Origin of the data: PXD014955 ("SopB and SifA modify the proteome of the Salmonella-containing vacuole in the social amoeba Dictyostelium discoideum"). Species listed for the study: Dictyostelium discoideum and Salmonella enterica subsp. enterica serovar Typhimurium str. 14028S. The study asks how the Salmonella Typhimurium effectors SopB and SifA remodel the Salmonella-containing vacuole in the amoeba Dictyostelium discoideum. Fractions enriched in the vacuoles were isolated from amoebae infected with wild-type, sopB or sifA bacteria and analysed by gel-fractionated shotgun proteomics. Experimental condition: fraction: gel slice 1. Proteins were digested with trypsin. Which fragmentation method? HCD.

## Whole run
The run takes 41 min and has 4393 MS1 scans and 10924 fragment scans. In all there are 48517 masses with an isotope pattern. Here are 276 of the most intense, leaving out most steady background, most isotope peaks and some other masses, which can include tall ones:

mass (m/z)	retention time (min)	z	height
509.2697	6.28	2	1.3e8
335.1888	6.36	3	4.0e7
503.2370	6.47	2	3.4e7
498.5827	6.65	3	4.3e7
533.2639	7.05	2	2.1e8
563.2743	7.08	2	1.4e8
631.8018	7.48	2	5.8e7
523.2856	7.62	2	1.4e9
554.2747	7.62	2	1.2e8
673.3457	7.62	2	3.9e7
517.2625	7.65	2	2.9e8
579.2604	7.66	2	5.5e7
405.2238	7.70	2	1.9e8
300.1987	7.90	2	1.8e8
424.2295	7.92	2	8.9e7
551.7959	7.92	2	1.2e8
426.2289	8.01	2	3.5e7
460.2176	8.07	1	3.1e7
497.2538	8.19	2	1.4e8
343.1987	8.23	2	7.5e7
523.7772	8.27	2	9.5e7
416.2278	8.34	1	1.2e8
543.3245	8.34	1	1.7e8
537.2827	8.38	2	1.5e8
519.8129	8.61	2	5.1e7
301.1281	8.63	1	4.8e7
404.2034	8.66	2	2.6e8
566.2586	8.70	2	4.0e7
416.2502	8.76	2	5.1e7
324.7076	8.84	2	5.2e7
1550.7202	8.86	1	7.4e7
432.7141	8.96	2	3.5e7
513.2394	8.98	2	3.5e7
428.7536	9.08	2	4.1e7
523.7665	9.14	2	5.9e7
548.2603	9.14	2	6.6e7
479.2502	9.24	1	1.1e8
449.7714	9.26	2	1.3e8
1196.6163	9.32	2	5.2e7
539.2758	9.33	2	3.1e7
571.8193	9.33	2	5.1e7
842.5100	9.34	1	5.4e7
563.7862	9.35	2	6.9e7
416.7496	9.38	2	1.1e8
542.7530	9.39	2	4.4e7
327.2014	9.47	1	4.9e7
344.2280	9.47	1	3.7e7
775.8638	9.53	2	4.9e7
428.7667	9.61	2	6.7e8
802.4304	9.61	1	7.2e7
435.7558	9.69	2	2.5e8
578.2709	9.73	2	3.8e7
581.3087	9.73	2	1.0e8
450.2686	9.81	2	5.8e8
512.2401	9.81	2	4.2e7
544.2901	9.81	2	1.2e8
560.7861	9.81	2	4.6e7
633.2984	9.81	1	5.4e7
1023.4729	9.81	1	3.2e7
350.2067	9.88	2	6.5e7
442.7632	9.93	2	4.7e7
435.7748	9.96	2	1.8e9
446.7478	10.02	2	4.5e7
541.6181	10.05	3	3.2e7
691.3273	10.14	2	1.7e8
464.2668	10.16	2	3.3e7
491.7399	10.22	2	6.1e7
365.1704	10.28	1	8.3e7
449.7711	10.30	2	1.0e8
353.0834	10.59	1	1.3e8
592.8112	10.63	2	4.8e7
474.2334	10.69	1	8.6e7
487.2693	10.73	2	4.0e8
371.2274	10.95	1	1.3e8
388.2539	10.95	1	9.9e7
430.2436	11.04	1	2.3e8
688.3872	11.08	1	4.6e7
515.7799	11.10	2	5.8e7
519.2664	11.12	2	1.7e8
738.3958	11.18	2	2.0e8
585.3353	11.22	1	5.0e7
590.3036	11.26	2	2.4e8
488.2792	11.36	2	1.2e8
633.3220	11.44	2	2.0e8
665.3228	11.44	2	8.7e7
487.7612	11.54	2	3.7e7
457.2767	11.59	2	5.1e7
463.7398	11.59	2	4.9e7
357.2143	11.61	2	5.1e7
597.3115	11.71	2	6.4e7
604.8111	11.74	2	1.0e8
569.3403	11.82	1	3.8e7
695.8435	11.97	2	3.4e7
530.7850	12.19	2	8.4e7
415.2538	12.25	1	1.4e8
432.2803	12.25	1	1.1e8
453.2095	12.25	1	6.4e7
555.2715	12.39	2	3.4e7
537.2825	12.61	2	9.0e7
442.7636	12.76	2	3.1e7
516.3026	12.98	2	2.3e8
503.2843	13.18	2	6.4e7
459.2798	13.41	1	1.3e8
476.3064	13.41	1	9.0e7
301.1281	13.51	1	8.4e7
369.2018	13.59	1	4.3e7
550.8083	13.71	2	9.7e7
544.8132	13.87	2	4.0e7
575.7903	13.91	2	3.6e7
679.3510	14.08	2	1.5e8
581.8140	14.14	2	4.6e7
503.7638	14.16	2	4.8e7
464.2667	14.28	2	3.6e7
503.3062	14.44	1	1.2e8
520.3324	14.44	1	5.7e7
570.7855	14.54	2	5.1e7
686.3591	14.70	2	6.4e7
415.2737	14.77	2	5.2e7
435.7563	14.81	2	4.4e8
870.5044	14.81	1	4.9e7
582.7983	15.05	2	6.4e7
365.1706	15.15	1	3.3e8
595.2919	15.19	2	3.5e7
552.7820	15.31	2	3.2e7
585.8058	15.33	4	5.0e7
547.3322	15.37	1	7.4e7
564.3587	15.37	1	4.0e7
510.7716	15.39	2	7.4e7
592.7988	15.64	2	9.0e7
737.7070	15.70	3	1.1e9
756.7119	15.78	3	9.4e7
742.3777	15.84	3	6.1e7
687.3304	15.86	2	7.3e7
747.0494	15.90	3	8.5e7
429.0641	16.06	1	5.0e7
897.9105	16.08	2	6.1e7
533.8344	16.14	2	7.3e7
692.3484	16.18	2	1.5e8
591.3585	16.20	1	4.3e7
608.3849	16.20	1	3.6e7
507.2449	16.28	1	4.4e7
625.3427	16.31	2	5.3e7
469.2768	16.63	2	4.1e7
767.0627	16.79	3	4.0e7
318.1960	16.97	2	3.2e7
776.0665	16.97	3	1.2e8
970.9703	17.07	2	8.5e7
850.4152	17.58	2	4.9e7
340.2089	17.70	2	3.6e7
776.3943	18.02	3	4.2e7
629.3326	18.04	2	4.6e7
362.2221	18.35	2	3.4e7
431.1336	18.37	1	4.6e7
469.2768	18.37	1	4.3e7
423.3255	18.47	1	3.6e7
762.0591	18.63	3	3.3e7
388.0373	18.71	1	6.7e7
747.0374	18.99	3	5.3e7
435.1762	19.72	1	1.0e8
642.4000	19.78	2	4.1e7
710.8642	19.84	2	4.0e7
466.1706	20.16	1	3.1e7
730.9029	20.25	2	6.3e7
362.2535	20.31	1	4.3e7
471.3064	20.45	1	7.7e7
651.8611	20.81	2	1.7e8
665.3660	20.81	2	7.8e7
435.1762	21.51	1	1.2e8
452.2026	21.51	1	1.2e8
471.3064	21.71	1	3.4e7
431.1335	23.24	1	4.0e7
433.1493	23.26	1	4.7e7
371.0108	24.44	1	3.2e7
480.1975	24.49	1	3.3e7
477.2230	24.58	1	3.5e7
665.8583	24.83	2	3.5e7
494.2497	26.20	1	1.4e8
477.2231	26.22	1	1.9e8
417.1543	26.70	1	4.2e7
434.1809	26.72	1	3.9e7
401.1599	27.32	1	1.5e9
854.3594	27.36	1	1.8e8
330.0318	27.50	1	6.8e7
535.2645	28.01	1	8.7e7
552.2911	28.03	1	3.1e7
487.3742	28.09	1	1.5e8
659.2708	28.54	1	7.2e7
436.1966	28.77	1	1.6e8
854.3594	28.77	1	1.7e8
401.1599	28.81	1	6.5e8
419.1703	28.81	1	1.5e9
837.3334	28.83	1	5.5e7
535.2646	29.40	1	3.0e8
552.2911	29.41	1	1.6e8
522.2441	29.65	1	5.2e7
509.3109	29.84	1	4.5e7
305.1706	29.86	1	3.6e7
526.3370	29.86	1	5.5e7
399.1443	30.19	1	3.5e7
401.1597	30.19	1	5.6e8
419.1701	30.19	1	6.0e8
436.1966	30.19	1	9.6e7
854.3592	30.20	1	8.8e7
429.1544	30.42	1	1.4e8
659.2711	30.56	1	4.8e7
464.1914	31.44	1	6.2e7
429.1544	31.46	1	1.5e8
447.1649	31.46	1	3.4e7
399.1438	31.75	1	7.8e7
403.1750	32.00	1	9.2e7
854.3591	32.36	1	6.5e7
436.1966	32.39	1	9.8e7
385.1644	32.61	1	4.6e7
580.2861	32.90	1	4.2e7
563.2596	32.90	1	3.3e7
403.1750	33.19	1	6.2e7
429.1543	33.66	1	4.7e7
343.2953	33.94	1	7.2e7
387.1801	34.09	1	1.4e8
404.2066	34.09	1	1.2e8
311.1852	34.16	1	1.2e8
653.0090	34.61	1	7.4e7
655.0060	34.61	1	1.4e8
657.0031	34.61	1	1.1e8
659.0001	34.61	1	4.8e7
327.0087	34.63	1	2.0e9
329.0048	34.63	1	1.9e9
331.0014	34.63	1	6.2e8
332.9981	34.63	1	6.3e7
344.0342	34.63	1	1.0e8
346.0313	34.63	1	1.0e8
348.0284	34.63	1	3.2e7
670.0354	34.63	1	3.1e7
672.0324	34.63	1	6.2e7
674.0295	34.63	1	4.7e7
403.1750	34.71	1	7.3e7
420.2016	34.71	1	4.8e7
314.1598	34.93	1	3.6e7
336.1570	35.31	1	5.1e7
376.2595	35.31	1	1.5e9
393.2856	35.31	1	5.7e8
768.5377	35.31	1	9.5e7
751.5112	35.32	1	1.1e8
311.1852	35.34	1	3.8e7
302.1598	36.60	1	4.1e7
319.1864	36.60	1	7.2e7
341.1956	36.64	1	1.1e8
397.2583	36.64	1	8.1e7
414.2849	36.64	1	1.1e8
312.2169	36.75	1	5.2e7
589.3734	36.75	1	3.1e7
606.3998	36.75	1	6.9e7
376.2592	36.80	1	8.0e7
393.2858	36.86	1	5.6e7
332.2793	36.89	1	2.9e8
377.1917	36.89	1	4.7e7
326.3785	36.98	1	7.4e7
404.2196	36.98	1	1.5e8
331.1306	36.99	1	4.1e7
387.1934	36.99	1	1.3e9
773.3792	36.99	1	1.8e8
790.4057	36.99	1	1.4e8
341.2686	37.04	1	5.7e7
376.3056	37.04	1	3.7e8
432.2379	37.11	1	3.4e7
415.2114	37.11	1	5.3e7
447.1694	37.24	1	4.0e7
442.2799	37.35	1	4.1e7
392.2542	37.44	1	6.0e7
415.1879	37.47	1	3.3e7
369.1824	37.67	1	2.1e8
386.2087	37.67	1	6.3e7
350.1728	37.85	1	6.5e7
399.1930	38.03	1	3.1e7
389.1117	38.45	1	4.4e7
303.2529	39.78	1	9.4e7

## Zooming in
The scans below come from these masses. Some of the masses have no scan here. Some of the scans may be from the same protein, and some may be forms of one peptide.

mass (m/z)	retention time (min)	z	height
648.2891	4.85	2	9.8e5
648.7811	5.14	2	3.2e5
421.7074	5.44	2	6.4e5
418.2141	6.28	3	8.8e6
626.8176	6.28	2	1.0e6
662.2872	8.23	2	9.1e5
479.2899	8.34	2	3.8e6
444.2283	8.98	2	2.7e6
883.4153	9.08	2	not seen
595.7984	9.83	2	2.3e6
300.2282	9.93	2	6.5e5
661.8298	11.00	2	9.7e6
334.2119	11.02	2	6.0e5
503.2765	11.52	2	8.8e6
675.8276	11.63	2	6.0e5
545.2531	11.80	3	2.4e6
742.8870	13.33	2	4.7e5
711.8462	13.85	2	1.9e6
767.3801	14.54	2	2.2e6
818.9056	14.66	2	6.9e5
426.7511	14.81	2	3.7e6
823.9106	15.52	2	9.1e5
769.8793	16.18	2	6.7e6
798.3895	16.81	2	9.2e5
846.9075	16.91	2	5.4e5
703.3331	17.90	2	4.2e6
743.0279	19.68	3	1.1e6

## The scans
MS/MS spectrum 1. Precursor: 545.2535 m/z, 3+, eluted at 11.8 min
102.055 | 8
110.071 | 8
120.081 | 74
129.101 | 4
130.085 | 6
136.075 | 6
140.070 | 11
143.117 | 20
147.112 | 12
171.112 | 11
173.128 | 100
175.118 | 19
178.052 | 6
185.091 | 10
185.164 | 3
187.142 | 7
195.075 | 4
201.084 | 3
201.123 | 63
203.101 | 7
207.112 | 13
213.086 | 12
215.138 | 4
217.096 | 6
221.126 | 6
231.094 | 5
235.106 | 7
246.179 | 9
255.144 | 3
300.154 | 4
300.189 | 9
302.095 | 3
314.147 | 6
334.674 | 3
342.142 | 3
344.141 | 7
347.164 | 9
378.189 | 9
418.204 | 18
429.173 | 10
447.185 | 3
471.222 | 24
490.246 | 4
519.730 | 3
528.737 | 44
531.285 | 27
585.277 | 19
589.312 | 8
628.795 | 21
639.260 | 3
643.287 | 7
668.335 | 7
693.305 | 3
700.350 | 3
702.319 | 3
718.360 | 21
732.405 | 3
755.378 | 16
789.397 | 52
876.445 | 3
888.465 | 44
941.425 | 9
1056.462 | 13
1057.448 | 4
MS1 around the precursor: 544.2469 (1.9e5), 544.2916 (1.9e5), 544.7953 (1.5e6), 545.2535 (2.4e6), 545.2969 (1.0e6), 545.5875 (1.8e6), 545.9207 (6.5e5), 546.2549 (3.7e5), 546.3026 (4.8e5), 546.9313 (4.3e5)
First choice: ETFSIDGESHLAGDR
Probability: 0.99
Peak labels:
m/z 175.118: y1
m/z 347.164: y3
m/z 418.204: y4
m/z 531.285: y5
m/z 668.335: y6
m/z 334.674: y6^2+
m/z 755.378: y7
m/z 378.189: y7^2+
m/z 941.425: y9
m/z 471.222: y9^2+
m/z 1056.462: y10
m/z 528.737: y10^2+
m/z 585.277: y11^2+
m/z 628.795: y12^2+
m/z 702.319: y13^2+
m/z 231.094: b2
m/z 693.305: b6
m/z 519.730: y10-H2O^2+
m/z 213.086: b2-H2O
m/z 447.185: b4-H2O
m/z 102.055: a1
m/z 203.101: a2
m/z 207.112: internal-FS-CO
m/z 217.096: internal-FS-H2O
m/z 235.106: internal-FS
m/z 302.095: internal-DGE
m/z 110.071: imm H
m/z 120.081: imm F
Further peaks fit a co-eluting peptide: SLVAEVDEVK (2+), giving y1 147.112, b2 201.123, y2 246.179, b3 300.189, y4 490.246, y5 589.312, y6 718.360, y7 789.397, y8 888.465

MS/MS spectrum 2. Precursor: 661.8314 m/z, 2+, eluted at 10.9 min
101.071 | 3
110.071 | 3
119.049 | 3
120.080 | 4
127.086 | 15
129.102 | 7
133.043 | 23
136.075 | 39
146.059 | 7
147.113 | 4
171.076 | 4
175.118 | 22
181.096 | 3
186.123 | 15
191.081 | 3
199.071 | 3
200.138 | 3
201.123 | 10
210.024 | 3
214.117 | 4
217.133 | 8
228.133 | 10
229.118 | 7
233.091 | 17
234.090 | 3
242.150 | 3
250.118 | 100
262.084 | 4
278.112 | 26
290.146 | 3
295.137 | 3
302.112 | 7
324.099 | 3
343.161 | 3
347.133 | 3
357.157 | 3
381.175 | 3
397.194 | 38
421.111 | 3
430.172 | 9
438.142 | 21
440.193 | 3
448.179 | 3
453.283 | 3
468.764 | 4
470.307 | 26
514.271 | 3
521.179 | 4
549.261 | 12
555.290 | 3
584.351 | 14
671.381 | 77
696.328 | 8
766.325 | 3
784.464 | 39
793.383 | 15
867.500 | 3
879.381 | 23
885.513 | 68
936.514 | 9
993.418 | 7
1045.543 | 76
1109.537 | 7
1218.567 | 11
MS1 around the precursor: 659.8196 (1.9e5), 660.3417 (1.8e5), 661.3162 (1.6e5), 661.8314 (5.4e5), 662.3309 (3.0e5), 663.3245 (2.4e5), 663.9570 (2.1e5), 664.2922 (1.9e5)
First choice: NYC(+57.02)TISNPVVR
Probability: 0.99
Peak labels:
m/z 175.118: y1
m/z 470.307: y4
m/z 584.351: y5
m/z 671.381: y6
m/z 784.464: y7
m/z 885.513: y8
m/z 1045.543: y9
m/z 278.112: b2
m/z 438.142: b3
m/z 453.283: y4-NH3
m/z 867.500: y8-H2O
m/z 514.271: y9-H2O^2+
m/z 421.111: b3-NH3
m/z 521.179: b4-H2O
m/z 250.118: a2
m/z 201.123: internal-IS
m/z 234.090: internal-C(+57.02)T-CO
m/z 262.084: internal-C(+57.02)T
m/z 324.099: internal-YC(+57.02)
m/z 133.043: imm C(cam)
m/z 136.075: imm Y

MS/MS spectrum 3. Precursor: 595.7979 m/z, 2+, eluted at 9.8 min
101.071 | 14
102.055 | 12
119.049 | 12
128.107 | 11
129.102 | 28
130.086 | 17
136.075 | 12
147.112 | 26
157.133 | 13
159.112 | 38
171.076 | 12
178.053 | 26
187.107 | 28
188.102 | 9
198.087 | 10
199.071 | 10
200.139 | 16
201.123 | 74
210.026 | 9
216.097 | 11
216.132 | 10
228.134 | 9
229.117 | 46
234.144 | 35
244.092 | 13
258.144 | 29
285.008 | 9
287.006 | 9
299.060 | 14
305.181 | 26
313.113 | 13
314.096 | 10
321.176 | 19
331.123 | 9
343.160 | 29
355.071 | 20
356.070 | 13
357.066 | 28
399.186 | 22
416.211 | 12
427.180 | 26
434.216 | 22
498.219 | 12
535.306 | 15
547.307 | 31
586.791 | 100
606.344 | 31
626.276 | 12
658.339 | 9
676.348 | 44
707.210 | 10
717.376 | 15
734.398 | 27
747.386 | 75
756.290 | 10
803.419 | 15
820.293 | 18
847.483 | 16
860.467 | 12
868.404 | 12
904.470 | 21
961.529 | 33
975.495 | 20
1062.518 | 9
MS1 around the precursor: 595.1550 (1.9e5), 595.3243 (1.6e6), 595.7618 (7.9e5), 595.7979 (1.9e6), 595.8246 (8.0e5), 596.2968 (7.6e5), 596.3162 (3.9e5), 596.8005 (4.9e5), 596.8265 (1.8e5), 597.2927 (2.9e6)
First choice: QSDLAEIEASK
Probability: 0.99
Peak labels:
m/z 147.112: y1
m/z 234.144: y2
m/z 305.181: y3
m/z 547.307: y5
m/z 676.348: y6
m/z 747.386: y7
m/z 860.467: y8
m/z 975.495: y9
m/z 1062.518: y10
m/z 216.097: b2
m/z 331.123: b3
m/z 129.102: y1-H2O
m/z 130.086: y1-NH3
m/z 216.132: y2-H2O
m/z 416.211: y4-H2O
m/z 658.339: y6-H2O
m/z 198.087: b2-H2O
m/z 199.071: b2-NH3
m/z 313.113: b3-H2O
m/z 314.096: b3-NH3
m/z 427.180: b4-NH3
m/z 498.219: b5-NH3
m/z 626.276: b6-H2O
m/z 868.404: b8-H2O
m/z 101.071: a1
m/z 188.102: a2
m/z 586.791: parent-H2O^2+
m/z 102.055: imm E
Further peaks fit a co-eluting peptide: VENLQATLSSK (2+), giving b2 229.117, y3 321.176, b3 343.160, y5 535.306, y6 606.344, y7 734.398, y8 847.483, y9 961.529

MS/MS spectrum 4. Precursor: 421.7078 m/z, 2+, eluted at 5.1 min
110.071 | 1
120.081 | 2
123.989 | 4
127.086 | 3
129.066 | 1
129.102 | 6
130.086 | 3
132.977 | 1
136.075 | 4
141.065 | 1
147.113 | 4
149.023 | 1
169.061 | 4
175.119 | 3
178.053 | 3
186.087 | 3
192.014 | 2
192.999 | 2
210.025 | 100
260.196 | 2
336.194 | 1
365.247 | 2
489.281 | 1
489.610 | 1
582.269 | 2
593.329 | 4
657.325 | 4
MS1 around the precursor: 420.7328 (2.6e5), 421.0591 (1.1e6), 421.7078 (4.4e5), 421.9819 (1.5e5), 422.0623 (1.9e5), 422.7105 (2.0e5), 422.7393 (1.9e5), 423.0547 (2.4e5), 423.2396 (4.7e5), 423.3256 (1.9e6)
First choice: GQSYM(+15.99)LK
Probability: 0.90
Peak labels:
m/z 147.113: y1
m/z 260.196: y2
m/z 657.325: y5
m/z 186.087: b2
m/z 129.102: y1-H2O
m/z 130.086: y1-NH3
m/z 593.329: y5-CH4SO
m/z 169.061: b2-NH3
m/z 136.075: imm Y

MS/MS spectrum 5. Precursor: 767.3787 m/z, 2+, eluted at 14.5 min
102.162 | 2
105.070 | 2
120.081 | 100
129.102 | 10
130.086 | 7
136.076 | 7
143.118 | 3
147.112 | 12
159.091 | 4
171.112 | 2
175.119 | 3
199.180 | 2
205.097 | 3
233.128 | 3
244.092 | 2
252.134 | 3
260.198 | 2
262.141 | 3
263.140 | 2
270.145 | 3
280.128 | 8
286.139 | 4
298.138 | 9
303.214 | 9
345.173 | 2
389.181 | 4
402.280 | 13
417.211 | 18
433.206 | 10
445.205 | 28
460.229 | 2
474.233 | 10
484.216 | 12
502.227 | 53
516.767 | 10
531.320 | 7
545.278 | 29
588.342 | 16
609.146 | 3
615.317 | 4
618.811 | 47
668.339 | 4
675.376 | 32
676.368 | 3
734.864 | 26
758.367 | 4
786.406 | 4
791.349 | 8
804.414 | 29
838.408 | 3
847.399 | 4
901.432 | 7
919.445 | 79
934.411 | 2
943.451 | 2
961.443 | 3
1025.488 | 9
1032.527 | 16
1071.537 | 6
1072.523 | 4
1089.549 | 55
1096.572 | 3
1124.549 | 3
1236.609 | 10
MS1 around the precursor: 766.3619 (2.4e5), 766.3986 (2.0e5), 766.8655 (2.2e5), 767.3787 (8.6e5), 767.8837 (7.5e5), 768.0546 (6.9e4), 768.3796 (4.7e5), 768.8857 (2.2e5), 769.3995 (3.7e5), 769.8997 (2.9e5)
First choice: (-17.03)-QSVFGLDESGEVRK
Probability: 0.99
Peak labels:
m/z 147.112: y1
m/z 303.214: y2
m/z 402.280: y3
m/z 531.320: y4
m/z 588.342: y5
m/z 675.376: y6
m/z 804.414: y7
m/z 919.445: y8
m/z 460.229: y8^2+
m/z 1032.527: y9
m/z 516.767: y9^2+
m/z 1089.549: y10
m/z 545.278: y10^2+
m/z 1236.609: y11
m/z 618.811: y11^2+
m/z 668.339: y12^2+
m/z 298.138: b3
m/z 445.205: b4
m/z 502.227: b5
m/z 615.317: b6
m/z 129.102: y1-H2O
m/z 130.086: y1-NH3
m/z 786.406: y7-H2O
m/z 901.432: y8-H2O
m/z 1071.537: y10-H2O
m/z 1072.523: y10-NH3
m/z 280.128: b3-H2O
m/z 484.216: b5-H2O
m/z 270.145: a3
m/z 417.211: a4
m/z 474.233: a5
m/z 758.367: parent-H2O^2+
m/z 143.118: internal-GL-CO
m/z 171.112: internal-GL
m/z 205.097: internal-FG
m/z 286.139: internal-GLD
m/z 433.206: internal-FGLD
m/z 120.081: imm F

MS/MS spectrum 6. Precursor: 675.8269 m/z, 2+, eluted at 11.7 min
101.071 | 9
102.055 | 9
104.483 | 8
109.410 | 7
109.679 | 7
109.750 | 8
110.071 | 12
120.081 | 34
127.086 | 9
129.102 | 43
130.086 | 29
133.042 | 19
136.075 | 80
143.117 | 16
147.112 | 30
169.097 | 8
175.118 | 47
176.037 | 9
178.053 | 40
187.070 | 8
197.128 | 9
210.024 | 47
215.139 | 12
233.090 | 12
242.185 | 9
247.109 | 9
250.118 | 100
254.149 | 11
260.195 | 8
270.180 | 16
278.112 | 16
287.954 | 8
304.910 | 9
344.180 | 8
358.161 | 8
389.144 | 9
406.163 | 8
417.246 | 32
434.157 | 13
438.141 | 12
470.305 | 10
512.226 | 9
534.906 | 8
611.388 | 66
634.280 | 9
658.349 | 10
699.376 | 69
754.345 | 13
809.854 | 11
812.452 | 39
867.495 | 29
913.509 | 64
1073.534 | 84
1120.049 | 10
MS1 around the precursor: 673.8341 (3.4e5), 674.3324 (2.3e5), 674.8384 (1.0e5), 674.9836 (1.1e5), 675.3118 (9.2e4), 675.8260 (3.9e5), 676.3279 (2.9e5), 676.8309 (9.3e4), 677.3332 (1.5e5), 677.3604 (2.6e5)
Relative to scan 2, this peptide measures about 27.99 Da heavier. Recurring here: scan 2's b2, b3, y1 and y4. Moved by the same mass: that scan's y6 to 699.376, y7 to 812.452, y8 to 913.509, y9 to 1073.534.
First choice: NYC(+57.02)TIS(+27.99)NPVVR
Probability: 0.85
Other candidates: anything else (confidence 0.15)
Peak labels:
m/z 175.118: y1
m/z 470.305: y4
m/z 699.376: y6
m/z 812.452: y7
m/z 913.509: y8
m/z 1073.534: y9
m/z 278.112: b2
m/z 438.141: b3
m/z 250.118: a2
m/z 197.128: internal-PV
m/z 215.139: internal-TI
m/z 133.042: imm C(cam)
m/z 136.075: imm Y

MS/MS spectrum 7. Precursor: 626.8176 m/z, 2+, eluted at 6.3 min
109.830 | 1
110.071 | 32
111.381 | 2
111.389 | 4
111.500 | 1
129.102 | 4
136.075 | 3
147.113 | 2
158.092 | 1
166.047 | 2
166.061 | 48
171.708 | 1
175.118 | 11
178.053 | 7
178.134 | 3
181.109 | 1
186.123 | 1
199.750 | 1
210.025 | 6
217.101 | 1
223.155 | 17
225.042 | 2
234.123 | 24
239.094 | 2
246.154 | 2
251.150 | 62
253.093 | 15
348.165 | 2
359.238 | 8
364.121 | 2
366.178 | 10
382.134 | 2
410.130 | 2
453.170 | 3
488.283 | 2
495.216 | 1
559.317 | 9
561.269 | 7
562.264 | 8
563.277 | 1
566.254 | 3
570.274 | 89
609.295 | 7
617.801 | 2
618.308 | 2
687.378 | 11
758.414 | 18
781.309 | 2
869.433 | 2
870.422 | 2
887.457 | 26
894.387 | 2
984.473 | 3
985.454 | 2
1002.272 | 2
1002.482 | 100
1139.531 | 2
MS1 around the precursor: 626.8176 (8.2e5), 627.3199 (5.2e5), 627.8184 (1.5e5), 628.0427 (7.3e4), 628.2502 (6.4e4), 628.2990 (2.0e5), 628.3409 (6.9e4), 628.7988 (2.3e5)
First choice: IHDEAQAELAR
Probability: 0.99
Peak labels:
m/z 175.118: y1
m/z 246.154: y2
m/z 359.238: y3
m/z 488.283: y4
m/z 559.317: y5
m/z 687.378: y6
m/z 758.414: y7
m/z 887.457: y8
m/z 1002.482: y9
m/z 1139.531: y10
m/z 570.274: y10^2+
m/z 251.150: b2
m/z 366.178: b3
m/z 495.216: b4
m/z 566.254: b5
m/z 894.387: b8
m/z 158.092: y1-NH3
m/z 869.433: y8-H2O
m/z 870.422: y8-NH3
m/z 984.473: y9-H2O
m/z 985.454: y9-NH3
m/z 561.269: y10-H2O^2+
m/z 348.165: b3-H2O
m/z 223.155: a2
m/z 618.308: parent-NH3^2+
m/z 253.093: internal-HD
m/z 364.121: internal-HDE-H2O
m/z 382.134: internal-HDE
m/z 453.170: internal-HDEA
m/z 110.071: imm H

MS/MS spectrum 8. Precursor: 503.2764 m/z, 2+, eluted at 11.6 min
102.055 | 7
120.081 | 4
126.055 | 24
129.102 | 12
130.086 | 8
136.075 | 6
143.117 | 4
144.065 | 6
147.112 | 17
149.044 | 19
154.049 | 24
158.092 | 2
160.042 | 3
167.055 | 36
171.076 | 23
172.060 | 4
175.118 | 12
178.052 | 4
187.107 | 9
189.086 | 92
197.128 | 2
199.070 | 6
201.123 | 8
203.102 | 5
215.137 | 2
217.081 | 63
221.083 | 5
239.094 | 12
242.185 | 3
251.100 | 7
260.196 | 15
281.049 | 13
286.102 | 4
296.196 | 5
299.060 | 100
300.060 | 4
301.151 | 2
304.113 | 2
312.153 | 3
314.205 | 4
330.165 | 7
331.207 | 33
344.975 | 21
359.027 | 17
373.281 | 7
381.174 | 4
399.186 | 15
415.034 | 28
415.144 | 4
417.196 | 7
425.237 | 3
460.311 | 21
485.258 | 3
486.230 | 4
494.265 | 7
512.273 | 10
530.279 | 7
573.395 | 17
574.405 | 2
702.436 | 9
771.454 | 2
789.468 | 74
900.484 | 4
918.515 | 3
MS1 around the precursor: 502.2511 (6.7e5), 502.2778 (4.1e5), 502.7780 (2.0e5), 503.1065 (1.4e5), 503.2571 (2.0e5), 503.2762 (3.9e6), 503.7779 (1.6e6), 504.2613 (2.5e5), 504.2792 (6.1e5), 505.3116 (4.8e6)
First choice: SESEISLLK
Probability: 0.99
Peak labels:
m/z 147.112: y1
m/z 260.196: y2
m/z 373.281: y3
m/z 460.311: y4
m/z 573.395: y5
m/z 702.436: y6
m/z 789.468: y7
m/z 918.515: y8
m/z 217.081: b2
m/z 304.113: b3
m/z 129.102: y1-H2O
m/z 130.086: y1-NH3
m/z 242.185: y2-H2O
m/z 771.454: y7-H2O
m/z 199.070: b2-H2O
m/z 286.102: b3-H2O
m/z 415.144: b4-H2O
m/z 189.086: a2
m/z 494.265: parent-H2O^2+
m/z 296.196: internal-ISL-H2O
m/z 312.153: internal-SEI-H2O
m/z 314.205: internal-ISL
m/z 330.165: internal-SEI
m/z 417.196: internal-SEIS
m/z 102.055: imm E

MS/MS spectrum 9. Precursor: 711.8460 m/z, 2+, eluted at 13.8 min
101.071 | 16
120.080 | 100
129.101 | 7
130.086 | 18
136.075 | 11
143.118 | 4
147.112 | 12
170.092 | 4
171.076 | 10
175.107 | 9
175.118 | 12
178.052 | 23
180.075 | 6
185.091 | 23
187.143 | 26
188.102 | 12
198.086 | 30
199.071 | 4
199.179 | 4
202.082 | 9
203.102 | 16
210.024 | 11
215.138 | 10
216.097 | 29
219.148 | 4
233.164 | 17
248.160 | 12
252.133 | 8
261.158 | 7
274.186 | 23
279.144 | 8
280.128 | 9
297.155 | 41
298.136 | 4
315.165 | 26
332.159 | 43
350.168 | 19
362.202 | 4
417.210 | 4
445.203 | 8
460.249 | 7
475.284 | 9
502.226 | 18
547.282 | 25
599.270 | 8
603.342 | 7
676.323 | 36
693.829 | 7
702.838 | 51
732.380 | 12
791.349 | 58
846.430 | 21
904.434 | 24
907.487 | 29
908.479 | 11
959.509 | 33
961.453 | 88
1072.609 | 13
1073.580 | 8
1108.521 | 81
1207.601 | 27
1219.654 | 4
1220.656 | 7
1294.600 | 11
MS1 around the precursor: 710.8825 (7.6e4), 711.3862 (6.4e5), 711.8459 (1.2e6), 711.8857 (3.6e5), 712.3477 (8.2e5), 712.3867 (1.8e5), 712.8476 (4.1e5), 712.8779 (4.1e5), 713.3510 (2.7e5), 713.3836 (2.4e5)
First choice: QSVFGLDESGEVR
Probability: 0.99
Peak labels:
m/z 175.118: y1
m/z 274.186: y2
m/z 460.249: y4
m/z 547.282: y5
m/z 676.323: y6
m/z 791.349: y7
m/z 904.434: y8
m/z 961.453: y9
m/z 1108.521: y10
m/z 1207.601: y11
m/z 216.097: b2
m/z 315.165: b3
m/z 198.086: b2-H2O
m/z 199.071: b2-NH3
m/z 297.155: b3-H2O
m/z 298.136: b3-NH3
m/z 445.203: b4-NH3
m/z 502.226: b5-NH3
m/z 101.071: a1
m/z 188.102: a2
m/z 702.838: parent-H2O^2+
m/z 120.080: imm F

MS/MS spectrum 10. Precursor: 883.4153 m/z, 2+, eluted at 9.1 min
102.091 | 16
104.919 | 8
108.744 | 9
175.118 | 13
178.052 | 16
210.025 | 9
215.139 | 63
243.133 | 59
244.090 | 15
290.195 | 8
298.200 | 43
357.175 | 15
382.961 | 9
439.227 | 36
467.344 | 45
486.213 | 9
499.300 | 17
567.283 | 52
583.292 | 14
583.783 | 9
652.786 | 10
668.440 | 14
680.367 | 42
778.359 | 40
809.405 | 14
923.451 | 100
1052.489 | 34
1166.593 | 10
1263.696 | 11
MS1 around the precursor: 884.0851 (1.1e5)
First choice: unassigned

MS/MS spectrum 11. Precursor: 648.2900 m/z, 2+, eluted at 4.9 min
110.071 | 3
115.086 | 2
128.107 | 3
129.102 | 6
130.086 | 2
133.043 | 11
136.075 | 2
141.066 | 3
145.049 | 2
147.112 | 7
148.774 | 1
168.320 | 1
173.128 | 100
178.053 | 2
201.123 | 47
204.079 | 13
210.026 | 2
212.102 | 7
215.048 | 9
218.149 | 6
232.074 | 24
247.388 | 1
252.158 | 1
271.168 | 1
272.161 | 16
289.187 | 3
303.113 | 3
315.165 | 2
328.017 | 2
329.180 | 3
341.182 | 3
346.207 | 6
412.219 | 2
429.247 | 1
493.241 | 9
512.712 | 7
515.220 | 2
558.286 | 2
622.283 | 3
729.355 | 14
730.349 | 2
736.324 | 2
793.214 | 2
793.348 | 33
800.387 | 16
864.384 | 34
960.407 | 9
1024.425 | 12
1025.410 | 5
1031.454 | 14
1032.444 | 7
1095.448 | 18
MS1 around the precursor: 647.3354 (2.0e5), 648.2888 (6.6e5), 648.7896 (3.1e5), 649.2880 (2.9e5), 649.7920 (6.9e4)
First choice: SIAC(+57.02)AGNEM(+15.99)QAK
Probability: 0.99
Peak labels:
m/z 147.112: y1
m/z 218.149: y2
m/z 346.207: y3
m/z 493.241: y4
m/z 622.283: y5
m/z 736.324: y6
m/z 793.348: y7
m/z 864.384: y8
m/z 1024.425: y9
m/z 512.712: y9^2+
m/z 1095.448: y10
m/z 201.123: b2
m/z 272.161: b3
m/z 129.102: y1-H2O
m/z 130.086: y1-NH3
m/z 329.180: y3-NH3
m/z 429.247: y4-CH4SO
m/z 558.286: y5-CH4SO
m/z 729.355: y7-CH4SO
m/z 800.387: y8-CH4SO
m/z 1031.454: y10-CH4SO
m/z 173.128: a2
m/z 204.079: internal-AC(+57.02)-CO
m/z 232.074: internal-AC(+57.02)
m/z 303.113: internal-AC(+57.02)A
m/z 133.043: imm C(cam)

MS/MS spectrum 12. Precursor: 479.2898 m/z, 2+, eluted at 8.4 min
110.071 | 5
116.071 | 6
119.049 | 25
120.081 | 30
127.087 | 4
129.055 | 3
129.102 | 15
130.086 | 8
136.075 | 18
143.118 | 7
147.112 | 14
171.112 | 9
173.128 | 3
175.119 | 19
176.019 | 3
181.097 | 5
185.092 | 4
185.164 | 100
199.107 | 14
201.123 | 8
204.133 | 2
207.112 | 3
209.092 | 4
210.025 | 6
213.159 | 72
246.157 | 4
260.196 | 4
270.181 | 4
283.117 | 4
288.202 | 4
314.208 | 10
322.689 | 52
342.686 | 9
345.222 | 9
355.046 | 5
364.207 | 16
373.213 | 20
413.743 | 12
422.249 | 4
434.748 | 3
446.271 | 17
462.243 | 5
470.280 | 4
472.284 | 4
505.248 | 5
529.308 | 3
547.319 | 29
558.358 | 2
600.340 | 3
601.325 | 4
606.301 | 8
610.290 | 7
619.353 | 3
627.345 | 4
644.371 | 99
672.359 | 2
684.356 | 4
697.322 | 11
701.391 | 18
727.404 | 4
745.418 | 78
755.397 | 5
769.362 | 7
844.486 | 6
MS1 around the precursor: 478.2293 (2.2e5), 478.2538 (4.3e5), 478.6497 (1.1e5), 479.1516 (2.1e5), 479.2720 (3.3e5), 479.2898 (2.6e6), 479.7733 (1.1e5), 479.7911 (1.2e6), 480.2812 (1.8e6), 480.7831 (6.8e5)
First choice: LVTPTTVAR
Probability: 0.99
Peak labels:
m/z 175.119: y1
m/z 246.157: y2
m/z 345.222: y3
m/z 446.271: y4
m/z 547.319: y5
m/z 644.371: y6
m/z 322.689: y6^2+
m/z 745.418: y7
m/z 373.213: y7^2+
m/z 844.486: y8
m/z 213.159: b2
m/z 314.208: b3
m/z 529.308: y5-H2O
m/z 627.345: y6-NH3
m/z 727.404: y7-H2O
m/z 364.207: y7-H2O^2+
m/z 413.743: y8-H2O^2+
m/z 185.164: a2
m/z 470.280: parent-H2O^2+
m/z 143.118: internal-VA-CO
m/z 171.112: internal-VA
m/z 173.128: internal-VT-CO
m/z 181.097: internal-TP-H2O
m/z 199.107: internal-TP
m/z 201.123: internal-VT

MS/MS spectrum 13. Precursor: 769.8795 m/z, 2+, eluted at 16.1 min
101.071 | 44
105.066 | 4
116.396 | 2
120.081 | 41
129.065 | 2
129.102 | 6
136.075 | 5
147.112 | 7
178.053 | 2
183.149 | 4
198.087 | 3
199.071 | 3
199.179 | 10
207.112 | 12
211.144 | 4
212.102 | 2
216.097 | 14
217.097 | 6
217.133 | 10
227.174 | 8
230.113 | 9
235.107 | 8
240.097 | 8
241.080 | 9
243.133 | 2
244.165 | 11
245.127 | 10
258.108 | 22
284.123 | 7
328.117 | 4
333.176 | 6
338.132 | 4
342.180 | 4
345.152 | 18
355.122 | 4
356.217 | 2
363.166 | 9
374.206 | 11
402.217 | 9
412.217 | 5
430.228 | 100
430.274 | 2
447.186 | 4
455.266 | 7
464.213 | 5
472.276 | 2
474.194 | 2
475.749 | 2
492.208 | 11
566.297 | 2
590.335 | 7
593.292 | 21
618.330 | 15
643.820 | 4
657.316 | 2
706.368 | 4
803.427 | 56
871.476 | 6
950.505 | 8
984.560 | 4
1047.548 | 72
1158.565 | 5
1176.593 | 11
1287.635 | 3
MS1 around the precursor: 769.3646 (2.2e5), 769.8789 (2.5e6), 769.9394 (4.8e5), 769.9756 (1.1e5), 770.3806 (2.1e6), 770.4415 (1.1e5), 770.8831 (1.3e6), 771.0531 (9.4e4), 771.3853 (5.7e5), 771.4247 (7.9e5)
First choice: FSQEPFPLYPGEK
Probability: 0.99
Peak labels:
m/z 147.112: y1
m/z 333.176: y3
m/z 430.228: y4
m/z 593.292: y5
m/z 803.427: y7
m/z 402.217: y7^2+
m/z 475.749: y8^2+
m/z 1047.548: y9
m/z 1176.593: y10
m/z 235.107: b2
m/z 363.166: b3
m/z 492.208: b4
m/z 129.102: y1-H2O
m/z 412.217: y4-H2O
m/z 643.820: y11-H2O^2+
m/z 217.097: b2-H2O
m/z 345.152: b3-H2O
m/z 474.194: b4-H2O
m/z 207.112: a2
m/z 464.213: a4
m/z 183.149: internal-PL-CO
m/z 198.087: internal-SQ-H2O
m/z 211.144: internal-PL
m/z 216.097: internal-SQ
m/z 217.133: internal-PF-CO
m/z 230.113: internal-QE-CO
m/z 240.097: internal-QE-H2O
m/z 245.127: internal-PF
m/z 258.108: internal-QE
m/z 284.123: internal-PGE
m/z 342.180: internal-PFP
m/z 374.206: internal-PLY
m/z 447.186: internal-YPGE
m/z 455.266: internal-PFPL
m/z 618.330: internal-PFPLY
m/z 101.071: imm Q
m/z 120.081: imm F
m/z 136.075: imm Y

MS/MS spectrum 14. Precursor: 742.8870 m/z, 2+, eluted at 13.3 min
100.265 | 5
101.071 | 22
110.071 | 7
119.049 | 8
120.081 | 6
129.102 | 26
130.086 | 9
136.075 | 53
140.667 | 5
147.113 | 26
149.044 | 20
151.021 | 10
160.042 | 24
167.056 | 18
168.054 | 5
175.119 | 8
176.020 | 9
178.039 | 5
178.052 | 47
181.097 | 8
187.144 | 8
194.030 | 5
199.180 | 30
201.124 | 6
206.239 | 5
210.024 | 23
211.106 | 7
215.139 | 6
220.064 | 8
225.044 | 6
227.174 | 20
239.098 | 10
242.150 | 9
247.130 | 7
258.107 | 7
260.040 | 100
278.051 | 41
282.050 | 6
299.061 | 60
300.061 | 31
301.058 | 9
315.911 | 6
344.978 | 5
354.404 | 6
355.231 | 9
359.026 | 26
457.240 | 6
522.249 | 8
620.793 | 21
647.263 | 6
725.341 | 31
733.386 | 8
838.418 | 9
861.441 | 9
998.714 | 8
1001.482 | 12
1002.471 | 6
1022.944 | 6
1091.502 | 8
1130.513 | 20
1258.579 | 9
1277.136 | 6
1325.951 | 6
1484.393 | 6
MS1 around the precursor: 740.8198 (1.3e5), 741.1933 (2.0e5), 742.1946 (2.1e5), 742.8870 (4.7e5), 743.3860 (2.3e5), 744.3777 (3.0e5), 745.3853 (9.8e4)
First choice: ILQEYITQEGYK
Probability: 0.99
Peak labels:
m/z 147.113: y1
m/z 725.341: y6
m/z 838.418: y7
m/z 1001.482: y8
m/z 1130.513: y9
m/z 1258.579: y10
m/z 227.174: b2
m/z 355.231: b3
m/z 129.102: y1-H2O
m/z 130.086: y1-NH3
m/z 620.793: y10-H2O^2+
m/z 199.180: a2
m/z 101.071: imm Q
m/z 136.075: imm Y

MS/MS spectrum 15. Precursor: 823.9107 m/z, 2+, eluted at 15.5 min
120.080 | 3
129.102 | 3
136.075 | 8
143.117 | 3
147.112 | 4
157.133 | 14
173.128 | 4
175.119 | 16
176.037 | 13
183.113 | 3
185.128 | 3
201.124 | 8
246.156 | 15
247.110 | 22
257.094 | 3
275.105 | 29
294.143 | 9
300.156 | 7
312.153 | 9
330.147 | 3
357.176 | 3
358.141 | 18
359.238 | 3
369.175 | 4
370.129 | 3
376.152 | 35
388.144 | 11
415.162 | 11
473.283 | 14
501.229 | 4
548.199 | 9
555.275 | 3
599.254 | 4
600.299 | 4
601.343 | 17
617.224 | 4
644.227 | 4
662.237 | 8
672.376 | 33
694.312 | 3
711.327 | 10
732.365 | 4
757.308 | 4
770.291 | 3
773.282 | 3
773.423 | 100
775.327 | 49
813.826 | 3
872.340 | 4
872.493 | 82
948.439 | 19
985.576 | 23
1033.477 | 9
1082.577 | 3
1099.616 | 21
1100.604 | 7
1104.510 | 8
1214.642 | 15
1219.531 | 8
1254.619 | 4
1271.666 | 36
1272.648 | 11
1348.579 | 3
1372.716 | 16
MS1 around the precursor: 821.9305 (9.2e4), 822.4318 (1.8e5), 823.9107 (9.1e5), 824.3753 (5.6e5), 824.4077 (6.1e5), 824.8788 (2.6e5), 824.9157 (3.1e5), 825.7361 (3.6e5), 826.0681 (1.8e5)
First choice: none found

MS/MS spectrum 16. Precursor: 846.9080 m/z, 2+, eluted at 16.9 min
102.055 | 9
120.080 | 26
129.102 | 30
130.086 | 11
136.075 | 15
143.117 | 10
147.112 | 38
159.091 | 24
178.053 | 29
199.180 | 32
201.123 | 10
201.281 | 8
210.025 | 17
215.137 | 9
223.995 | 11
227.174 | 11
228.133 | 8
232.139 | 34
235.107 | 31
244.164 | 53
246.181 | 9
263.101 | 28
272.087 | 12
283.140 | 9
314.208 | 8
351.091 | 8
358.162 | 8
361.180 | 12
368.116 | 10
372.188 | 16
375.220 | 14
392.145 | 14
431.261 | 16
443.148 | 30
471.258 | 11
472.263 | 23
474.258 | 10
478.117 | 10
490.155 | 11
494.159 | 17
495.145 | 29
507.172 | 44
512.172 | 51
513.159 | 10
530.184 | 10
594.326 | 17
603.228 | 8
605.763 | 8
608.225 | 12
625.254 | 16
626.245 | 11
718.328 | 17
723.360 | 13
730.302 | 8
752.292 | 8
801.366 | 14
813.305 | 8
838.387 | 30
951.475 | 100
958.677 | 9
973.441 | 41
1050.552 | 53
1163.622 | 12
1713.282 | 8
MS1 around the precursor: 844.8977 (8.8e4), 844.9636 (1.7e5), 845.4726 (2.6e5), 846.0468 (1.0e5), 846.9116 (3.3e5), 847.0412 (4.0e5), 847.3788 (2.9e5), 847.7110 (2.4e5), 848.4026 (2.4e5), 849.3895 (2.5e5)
First choice: (+27.99)-NENGSLVLDEYGQVK
Probability: 0.90
Peak labels:
m/z 147.112: y1
m/z 246.181: y2
m/z 431.261: y4
m/z 594.326: y5
m/z 723.360: y6
m/z 838.387: y7
m/z 951.475: y8
m/z 1050.552: y9
m/z 1163.622: y10
m/z 272.087: b2
m/z 443.148: b4
m/z 530.184: b5
m/z 129.102: y1-H2O
m/z 130.086: y1-NH3
m/z 368.116: b3-H2O
m/z 512.172: b5-H2O
m/z 513.159: b5-NH3
m/z 625.254: b6-H2O
m/z 626.245: b6-NH3
m/z 358.162: internal-LDE
m/z 372.188: internal-NGSL
m/z 102.055: imm E
m/z 136.075: imm Y

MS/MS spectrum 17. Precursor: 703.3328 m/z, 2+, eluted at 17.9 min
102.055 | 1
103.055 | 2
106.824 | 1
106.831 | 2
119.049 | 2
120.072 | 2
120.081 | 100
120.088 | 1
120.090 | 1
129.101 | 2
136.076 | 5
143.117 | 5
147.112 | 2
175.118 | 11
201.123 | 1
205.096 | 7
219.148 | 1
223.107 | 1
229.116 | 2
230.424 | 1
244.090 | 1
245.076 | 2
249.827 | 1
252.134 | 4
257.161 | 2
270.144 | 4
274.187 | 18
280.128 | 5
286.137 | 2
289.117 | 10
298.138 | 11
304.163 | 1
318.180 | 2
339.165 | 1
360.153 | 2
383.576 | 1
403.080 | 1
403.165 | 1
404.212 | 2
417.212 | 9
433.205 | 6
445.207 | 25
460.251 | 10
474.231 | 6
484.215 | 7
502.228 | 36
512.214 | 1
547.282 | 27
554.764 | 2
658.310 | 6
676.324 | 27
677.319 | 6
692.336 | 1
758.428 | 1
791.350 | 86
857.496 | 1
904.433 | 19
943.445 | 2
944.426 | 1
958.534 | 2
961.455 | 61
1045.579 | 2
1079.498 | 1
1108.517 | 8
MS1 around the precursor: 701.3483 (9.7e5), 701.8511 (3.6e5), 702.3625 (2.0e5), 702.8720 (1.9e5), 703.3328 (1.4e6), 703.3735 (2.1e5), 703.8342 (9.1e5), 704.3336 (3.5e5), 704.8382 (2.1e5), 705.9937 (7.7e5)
Against scan 9, this peptide measures about 17.03 Da lighter. Recurring here: that scan's y2, y4, y5, y6, y7, y8, y9 and y10. Shifted by that mass: scan 9's b3 to 298.138.
First choice: (-17.03)-QSVFGLDESGEVR
Probability: 0.99
Peak labels:
m/z 175.118: y1
m/z 274.187: y2
m/z 460.251: y4
m/z 547.282: y5
m/z 676.324: y6
m/z 791.350: y7
m/z 904.433: y8
m/z 961.455: y9
m/z 1108.517: y10
m/z 554.764: y10^2+
m/z 298.138: b3
m/z 445.207: b4
m/z 502.228: b5
m/z 257.161: y2-NH3
m/z 658.310: y6-H2O
m/z 943.445: y9-H2O
m/z 944.426: y9-NH3
m/z 280.128: b3-H2O
m/z 484.215: b5-H2O
m/z 270.144: a3
m/z 417.212: a4
m/z 474.231: a5
m/z 201.123: internal-LD-CO
m/z 205.096: internal-FG
m/z 229.116: internal-LD
m/z 245.076: internal-DE
m/z 286.137: internal-GLD
m/z 304.163: internal-VFG
m/z 318.180: internal-FGL
m/z 433.205: internal-FGLD
m/z 102.055: imm E
m/z 120.081: imm F

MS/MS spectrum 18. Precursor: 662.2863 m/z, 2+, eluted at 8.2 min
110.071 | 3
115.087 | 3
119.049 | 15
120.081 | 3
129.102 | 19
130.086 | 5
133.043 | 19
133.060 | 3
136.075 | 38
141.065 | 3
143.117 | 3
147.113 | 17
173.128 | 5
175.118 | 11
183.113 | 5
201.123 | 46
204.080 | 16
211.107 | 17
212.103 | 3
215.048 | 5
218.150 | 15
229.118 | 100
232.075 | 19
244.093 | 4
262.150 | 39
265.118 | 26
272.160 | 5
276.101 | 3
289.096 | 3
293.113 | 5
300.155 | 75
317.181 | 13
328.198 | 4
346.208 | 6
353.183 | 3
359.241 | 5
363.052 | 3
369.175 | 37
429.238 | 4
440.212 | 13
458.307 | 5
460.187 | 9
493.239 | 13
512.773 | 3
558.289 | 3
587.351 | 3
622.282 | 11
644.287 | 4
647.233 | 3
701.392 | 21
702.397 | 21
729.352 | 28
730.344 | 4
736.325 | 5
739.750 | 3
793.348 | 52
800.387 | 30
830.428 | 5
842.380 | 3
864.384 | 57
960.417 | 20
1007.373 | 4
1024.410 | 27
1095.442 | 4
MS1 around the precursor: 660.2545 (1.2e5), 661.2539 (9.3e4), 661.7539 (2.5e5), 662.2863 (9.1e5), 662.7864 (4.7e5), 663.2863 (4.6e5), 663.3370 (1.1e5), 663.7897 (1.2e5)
Compared with scan 11, the neutral mass is about 27.99 Da heavier. Shared peaks include scan 11's y3, y4, y5, y6, y7, y8, y9 and y10. Moved by the same mass: that scan's b2 to 229.118, b3 to 300.155.
First choice: (+27.99)-SIAC(+57.02)AGNEM(+15.99)QAK
Probability: 0.85
Other candidates: anything else (confidence 0.15)
Peak labels:
m/z 147.113: y1
m/z 218.150: y2
m/z 346.208: y3
m/z 493.239: y4
m/z 622.282: y5
m/z 736.325: y6
m/z 793.348: y7
m/z 864.384: y8
m/z 1024.410: y9
m/z 1095.442: y10
m/z 229.118: b2
m/z 300.155: b3
m/z 460.187: b4
m/z 129.102: y1-H2O
m/z 130.086: y1-NH3
m/z 328.198: y3-H2O
m/z 558.289: y5-CH4SO
m/z 729.352: y7-CH4SO
m/z 800.387: y8-CH4SO
m/z 960.417: y9-CH4SO
m/z 1007.373: y9-NH3
m/z 211.107: b2-H2O
m/z 201.123: a2
m/z 272.160: a3
m/z 204.080: internal-AC(+57.02)-CO
m/z 232.075: internal-AC(+57.02)
m/z 244.093: internal-NE
m/z 276.101: internal-M(+15.99)Q
m/z 289.096: internal-C(+57.02)AG
m/z 133.043: imm C(cam)

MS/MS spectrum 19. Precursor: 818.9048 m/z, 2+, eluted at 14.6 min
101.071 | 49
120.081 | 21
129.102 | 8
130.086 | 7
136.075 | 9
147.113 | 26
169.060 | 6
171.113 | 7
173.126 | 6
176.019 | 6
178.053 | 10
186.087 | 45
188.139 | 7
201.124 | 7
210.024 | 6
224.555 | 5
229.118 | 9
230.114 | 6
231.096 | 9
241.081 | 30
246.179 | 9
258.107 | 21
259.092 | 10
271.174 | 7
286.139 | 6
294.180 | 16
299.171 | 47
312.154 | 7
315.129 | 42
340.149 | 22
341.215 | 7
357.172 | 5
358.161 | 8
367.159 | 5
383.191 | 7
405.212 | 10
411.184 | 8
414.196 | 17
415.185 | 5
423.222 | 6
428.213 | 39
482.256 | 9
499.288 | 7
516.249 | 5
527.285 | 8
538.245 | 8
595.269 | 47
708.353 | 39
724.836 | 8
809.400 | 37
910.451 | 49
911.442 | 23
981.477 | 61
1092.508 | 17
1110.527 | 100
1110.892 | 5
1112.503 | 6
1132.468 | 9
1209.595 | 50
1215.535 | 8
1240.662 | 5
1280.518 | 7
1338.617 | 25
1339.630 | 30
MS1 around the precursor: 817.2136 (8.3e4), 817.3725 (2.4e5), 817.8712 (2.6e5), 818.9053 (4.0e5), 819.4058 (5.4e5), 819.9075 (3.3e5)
First choice: IGQEVEATTLGDEFK
Probability: 0.99
Peak labels:
m/z 147.113: y1
m/z 294.180: y2
m/z 423.222: y3
m/z 538.245: y4
m/z 595.269: y5
m/z 708.353: y6
m/z 809.400: y7
m/z 910.451: y8
m/z 981.477: y9
m/z 1110.527: y10
m/z 1209.595: y11
m/z 171.113: b2
m/z 299.171: b3
m/z 428.213: b4
m/z 527.285: b5
m/z 129.102: y1-H2O
m/z 130.086: y1-NH3
m/z 405.212: y3-H2O
m/z 1092.508: y10-H2O
m/z 411.184: b4-NH3
m/z 911.442: b9-H2O
m/z 271.174: a3
m/z 499.288: a5
m/z 186.087: internal-GQ
m/z 201.124: internal-EV-CO
m/z 229.118: internal-EV
m/z 230.114: internal-QE-CO
m/z 258.107: internal-QE
m/z 286.139: internal-LGD
m/z 315.129: internal-GQE
m/z 340.149: internal-EVE-H2O
m/z 358.161: internal-EVE
m/z 414.196: internal-GQEV
m/z 101.071: imm Q
m/z 120.081: imm F

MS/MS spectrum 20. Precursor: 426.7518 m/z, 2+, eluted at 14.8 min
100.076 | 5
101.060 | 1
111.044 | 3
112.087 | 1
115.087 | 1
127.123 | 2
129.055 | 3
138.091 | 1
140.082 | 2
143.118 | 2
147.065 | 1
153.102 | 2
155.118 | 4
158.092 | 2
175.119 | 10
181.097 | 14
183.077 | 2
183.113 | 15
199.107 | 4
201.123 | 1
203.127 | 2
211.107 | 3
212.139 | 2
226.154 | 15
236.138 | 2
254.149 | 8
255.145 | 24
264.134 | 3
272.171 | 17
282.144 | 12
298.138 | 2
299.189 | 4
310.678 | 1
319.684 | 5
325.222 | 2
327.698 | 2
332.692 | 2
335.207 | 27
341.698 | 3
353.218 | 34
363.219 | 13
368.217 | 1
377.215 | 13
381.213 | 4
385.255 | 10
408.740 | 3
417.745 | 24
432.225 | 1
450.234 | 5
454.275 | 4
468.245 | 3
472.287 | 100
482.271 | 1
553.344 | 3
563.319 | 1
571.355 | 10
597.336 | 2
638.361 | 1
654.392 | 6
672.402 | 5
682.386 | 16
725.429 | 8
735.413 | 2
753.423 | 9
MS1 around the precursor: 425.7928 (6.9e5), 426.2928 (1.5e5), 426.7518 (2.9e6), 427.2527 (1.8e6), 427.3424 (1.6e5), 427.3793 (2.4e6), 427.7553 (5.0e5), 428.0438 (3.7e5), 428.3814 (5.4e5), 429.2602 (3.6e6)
First choice: (+27.99)-VKPDLPR
Probability: 0.90
Peak labels:
m/z 175.119: y1
m/z 272.171: y2
m/z 385.255: y3
m/z 597.336: y5
m/z 725.429: y6
m/z 363.219: y6^2+
m/z 353.218: b3
m/z 468.245: b4
m/z 158.092: y1-NH3
m/z 255.145: y2-NH3
m/z 482.271: y4-H2O
m/z 335.207: b3-H2O
m/z 450.234: b4-H2O
m/z 563.319: b5-H2O
m/z 100.076: a1
m/z 325.222: a3
m/z 417.745: parent-H2O^2+
m/z 112.087: imm R-NH3

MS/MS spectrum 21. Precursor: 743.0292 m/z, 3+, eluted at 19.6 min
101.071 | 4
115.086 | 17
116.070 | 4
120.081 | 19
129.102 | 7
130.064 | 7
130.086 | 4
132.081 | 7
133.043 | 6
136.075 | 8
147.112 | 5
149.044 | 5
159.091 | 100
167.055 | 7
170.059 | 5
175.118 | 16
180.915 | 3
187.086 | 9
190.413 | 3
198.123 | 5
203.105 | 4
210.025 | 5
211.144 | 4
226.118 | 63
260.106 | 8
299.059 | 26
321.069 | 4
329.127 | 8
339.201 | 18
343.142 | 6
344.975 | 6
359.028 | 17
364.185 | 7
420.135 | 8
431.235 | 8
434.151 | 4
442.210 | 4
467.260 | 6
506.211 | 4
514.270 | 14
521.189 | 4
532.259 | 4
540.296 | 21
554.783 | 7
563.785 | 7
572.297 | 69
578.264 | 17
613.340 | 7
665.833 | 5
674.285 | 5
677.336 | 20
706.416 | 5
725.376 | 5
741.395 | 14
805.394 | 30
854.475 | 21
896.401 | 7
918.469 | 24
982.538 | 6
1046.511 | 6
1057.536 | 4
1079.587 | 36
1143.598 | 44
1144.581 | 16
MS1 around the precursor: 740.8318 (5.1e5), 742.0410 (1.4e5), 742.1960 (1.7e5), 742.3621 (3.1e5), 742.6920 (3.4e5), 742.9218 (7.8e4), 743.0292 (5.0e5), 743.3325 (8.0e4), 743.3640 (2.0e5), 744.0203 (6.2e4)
First choice: none found

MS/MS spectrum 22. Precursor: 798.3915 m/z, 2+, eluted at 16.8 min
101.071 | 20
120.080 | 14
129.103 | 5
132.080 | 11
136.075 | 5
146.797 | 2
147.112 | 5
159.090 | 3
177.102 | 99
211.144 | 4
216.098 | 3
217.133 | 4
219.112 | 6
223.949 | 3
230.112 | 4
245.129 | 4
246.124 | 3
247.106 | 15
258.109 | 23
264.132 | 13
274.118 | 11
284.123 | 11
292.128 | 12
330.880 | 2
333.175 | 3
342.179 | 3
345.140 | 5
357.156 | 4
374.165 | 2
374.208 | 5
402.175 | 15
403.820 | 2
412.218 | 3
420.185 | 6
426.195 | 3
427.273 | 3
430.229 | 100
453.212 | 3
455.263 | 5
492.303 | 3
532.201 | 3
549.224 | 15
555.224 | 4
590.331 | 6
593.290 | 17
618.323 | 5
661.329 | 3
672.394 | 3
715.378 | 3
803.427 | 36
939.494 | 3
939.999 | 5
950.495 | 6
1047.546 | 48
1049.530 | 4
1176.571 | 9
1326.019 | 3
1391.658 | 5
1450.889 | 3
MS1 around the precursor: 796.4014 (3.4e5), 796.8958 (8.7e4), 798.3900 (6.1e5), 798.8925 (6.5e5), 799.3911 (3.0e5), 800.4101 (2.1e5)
Against scan 13, the neutral mass is about 57.02 Da heavier. The peaks in common include scan 13's y1, y3, y4, y5, y7 and y9. Shifted by that mass: scan 13's b2 to 292.128, b3 to 420.185, b4 to 549.224.
First choice: (+57.02)-FSQEPFPLYPGEK
Probability: 0.70
Other candidates: anything else (confidence 0.30)
Peak labels:
m/z 147.112: y1
m/z 333.175: y3
m/z 430.229: y4
m/z 593.290: y5
m/z 803.427: y7
m/z 950.495: y8
m/z 1047.546: y9
m/z 292.128: b2
m/z 420.185: b3
m/z 549.224: b4
m/z 129.103: y1-H2O
m/z 412.218: y4-H2O
m/z 274.118: b2-H2O
m/z 402.175: b3-H2O
m/z 532.201: b4-NH3
m/z 177.102: a1
m/z 264.132: a2
m/z 211.144: internal-PL
m/z 216.098: internal-SQ
m/z 217.133: internal-PF-CO
m/z 230.112: internal-QE-CO
m/z 245.129: internal-PF
m/z 258.109: internal-QE
m/z 284.123: internal-PGE
m/z 342.179: internal-PFP
m/z 345.140: internal-SQE
m/z 374.208: internal-PLY
m/z 455.263: internal-PFPL
m/z 618.323: internal-PFPLY
m/z 715.378: internal-PFPLYP
m/z 101.071: imm Q
m/z 120.080: imm F
m/z 136.075: imm Y

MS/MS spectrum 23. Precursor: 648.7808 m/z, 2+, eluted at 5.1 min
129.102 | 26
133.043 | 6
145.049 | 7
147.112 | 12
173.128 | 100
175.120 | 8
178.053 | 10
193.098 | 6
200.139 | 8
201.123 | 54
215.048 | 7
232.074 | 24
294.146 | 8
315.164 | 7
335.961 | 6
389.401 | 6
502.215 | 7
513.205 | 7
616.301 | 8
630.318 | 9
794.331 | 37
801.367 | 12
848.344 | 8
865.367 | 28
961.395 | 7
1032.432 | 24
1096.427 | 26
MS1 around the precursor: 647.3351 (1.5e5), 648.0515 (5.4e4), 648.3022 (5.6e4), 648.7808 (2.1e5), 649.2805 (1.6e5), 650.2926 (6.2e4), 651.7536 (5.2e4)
First choice: SIAC(+57.02)AGNEM(+15.99)Q(+0.98)AK
Probability: 0.50
Other candidates: SIAC(+57.02)AGN(+0.98)EM(+15.99)QAK (confidence 0.40); anything else (confidence 0.10)
Localization is not certain.
Peak labels (top candidate):
m/z 147.112: y1
m/z 794.331: y7
m/z 865.367: y8
m/z 513.205: y9^2+
m/z 1096.427: y10
m/z 201.123: b2
m/z 129.102: y1-H2O
m/z 200.139: y2-H2O
m/z 801.367: y8-CH4SO
m/z 848.344: y8-NH3
m/z 961.395: y9-CH4SO
m/z 1032.432: y10-CH4SO
m/z 173.128: a2
m/z 232.074: internal-AC(+57.02)
m/z 133.043: imm C(cam)

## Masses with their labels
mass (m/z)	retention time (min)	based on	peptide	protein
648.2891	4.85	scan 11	SIAC(+57.02)AGNEM(+15.99)QAK	mvpA
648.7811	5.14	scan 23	SIAC(+57.02)AGNEM(+15.99)Q(+0.98)AK (site uncertain)	mvpA
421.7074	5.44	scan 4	GQSYM(+15.99)LK	mvpA
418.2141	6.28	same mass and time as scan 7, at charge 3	IHDEAQAELAR	mvpA
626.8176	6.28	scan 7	IHDEAQAELAR	mvpA
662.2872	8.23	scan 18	(+27.99)-SIAC(+57.02)AGNEM(+15.99)QAK	mvpA
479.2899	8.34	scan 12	LVTPTTVAR	rps6
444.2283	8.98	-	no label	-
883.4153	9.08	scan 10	no label	-
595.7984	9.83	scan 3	QSDLAEIEASK	mvpA
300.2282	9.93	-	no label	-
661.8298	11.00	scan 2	NYC(+57.02)TISNPVVR	mvpA
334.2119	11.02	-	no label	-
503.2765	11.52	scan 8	SESEISLLK	mvpA
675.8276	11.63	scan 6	NYC(+57.02)TIS(+27.99)NPVVR	mvpA
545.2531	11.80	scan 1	ETFSIDGESHLAGDR	mvpA
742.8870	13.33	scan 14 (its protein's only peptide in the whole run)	ILQEYITQEGYK	apm1 (rests on one peptide)
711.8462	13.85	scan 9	QSVFGLDESGEVR	mvpA
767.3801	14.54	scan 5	(-17.03)-QSVFGLDESGEVRK	mvpA
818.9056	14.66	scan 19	IGQEVEATTLGDEFK	rps6
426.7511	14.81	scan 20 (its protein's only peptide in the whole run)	(+27.99)-VKPDLPR	Integrase (A0A3R0RVM0) (rests on one peptide)
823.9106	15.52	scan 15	no label	-
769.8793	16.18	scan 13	FSQEPFPLYPGEK	mvpA
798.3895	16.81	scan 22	(+57.02)-FSQEPFPLYPGEK (uncertain)	mvpA, if the peptide is right
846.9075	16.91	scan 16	(+27.99)-NENGSLVLDEYGQVK	mvpA
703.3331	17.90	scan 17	(-17.03)-QSVFGLDESGEVR	mvpA
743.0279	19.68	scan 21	no label	-

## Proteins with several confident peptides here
- Scans 1, 2, 3, 4, 5, 6, 7, 8, 9, 11, 13, 16, 17, 18 and 23: 11 peptides of Major vault protein alpha (mvpA, P34118). These scans cover residues 57-82, 92-104, 339-353, 400-406, 585-598, 667-677, 729-737, 758-768 and 783-794 of its 843 residues. Scan 22 may belong here too.
- Scans 12 and 19: 2 peptides of Small ribosomal subunit protein eS6 (rps6, Q54UU3). These scans cover residues 32-46 and 180-188 of its 236 residues.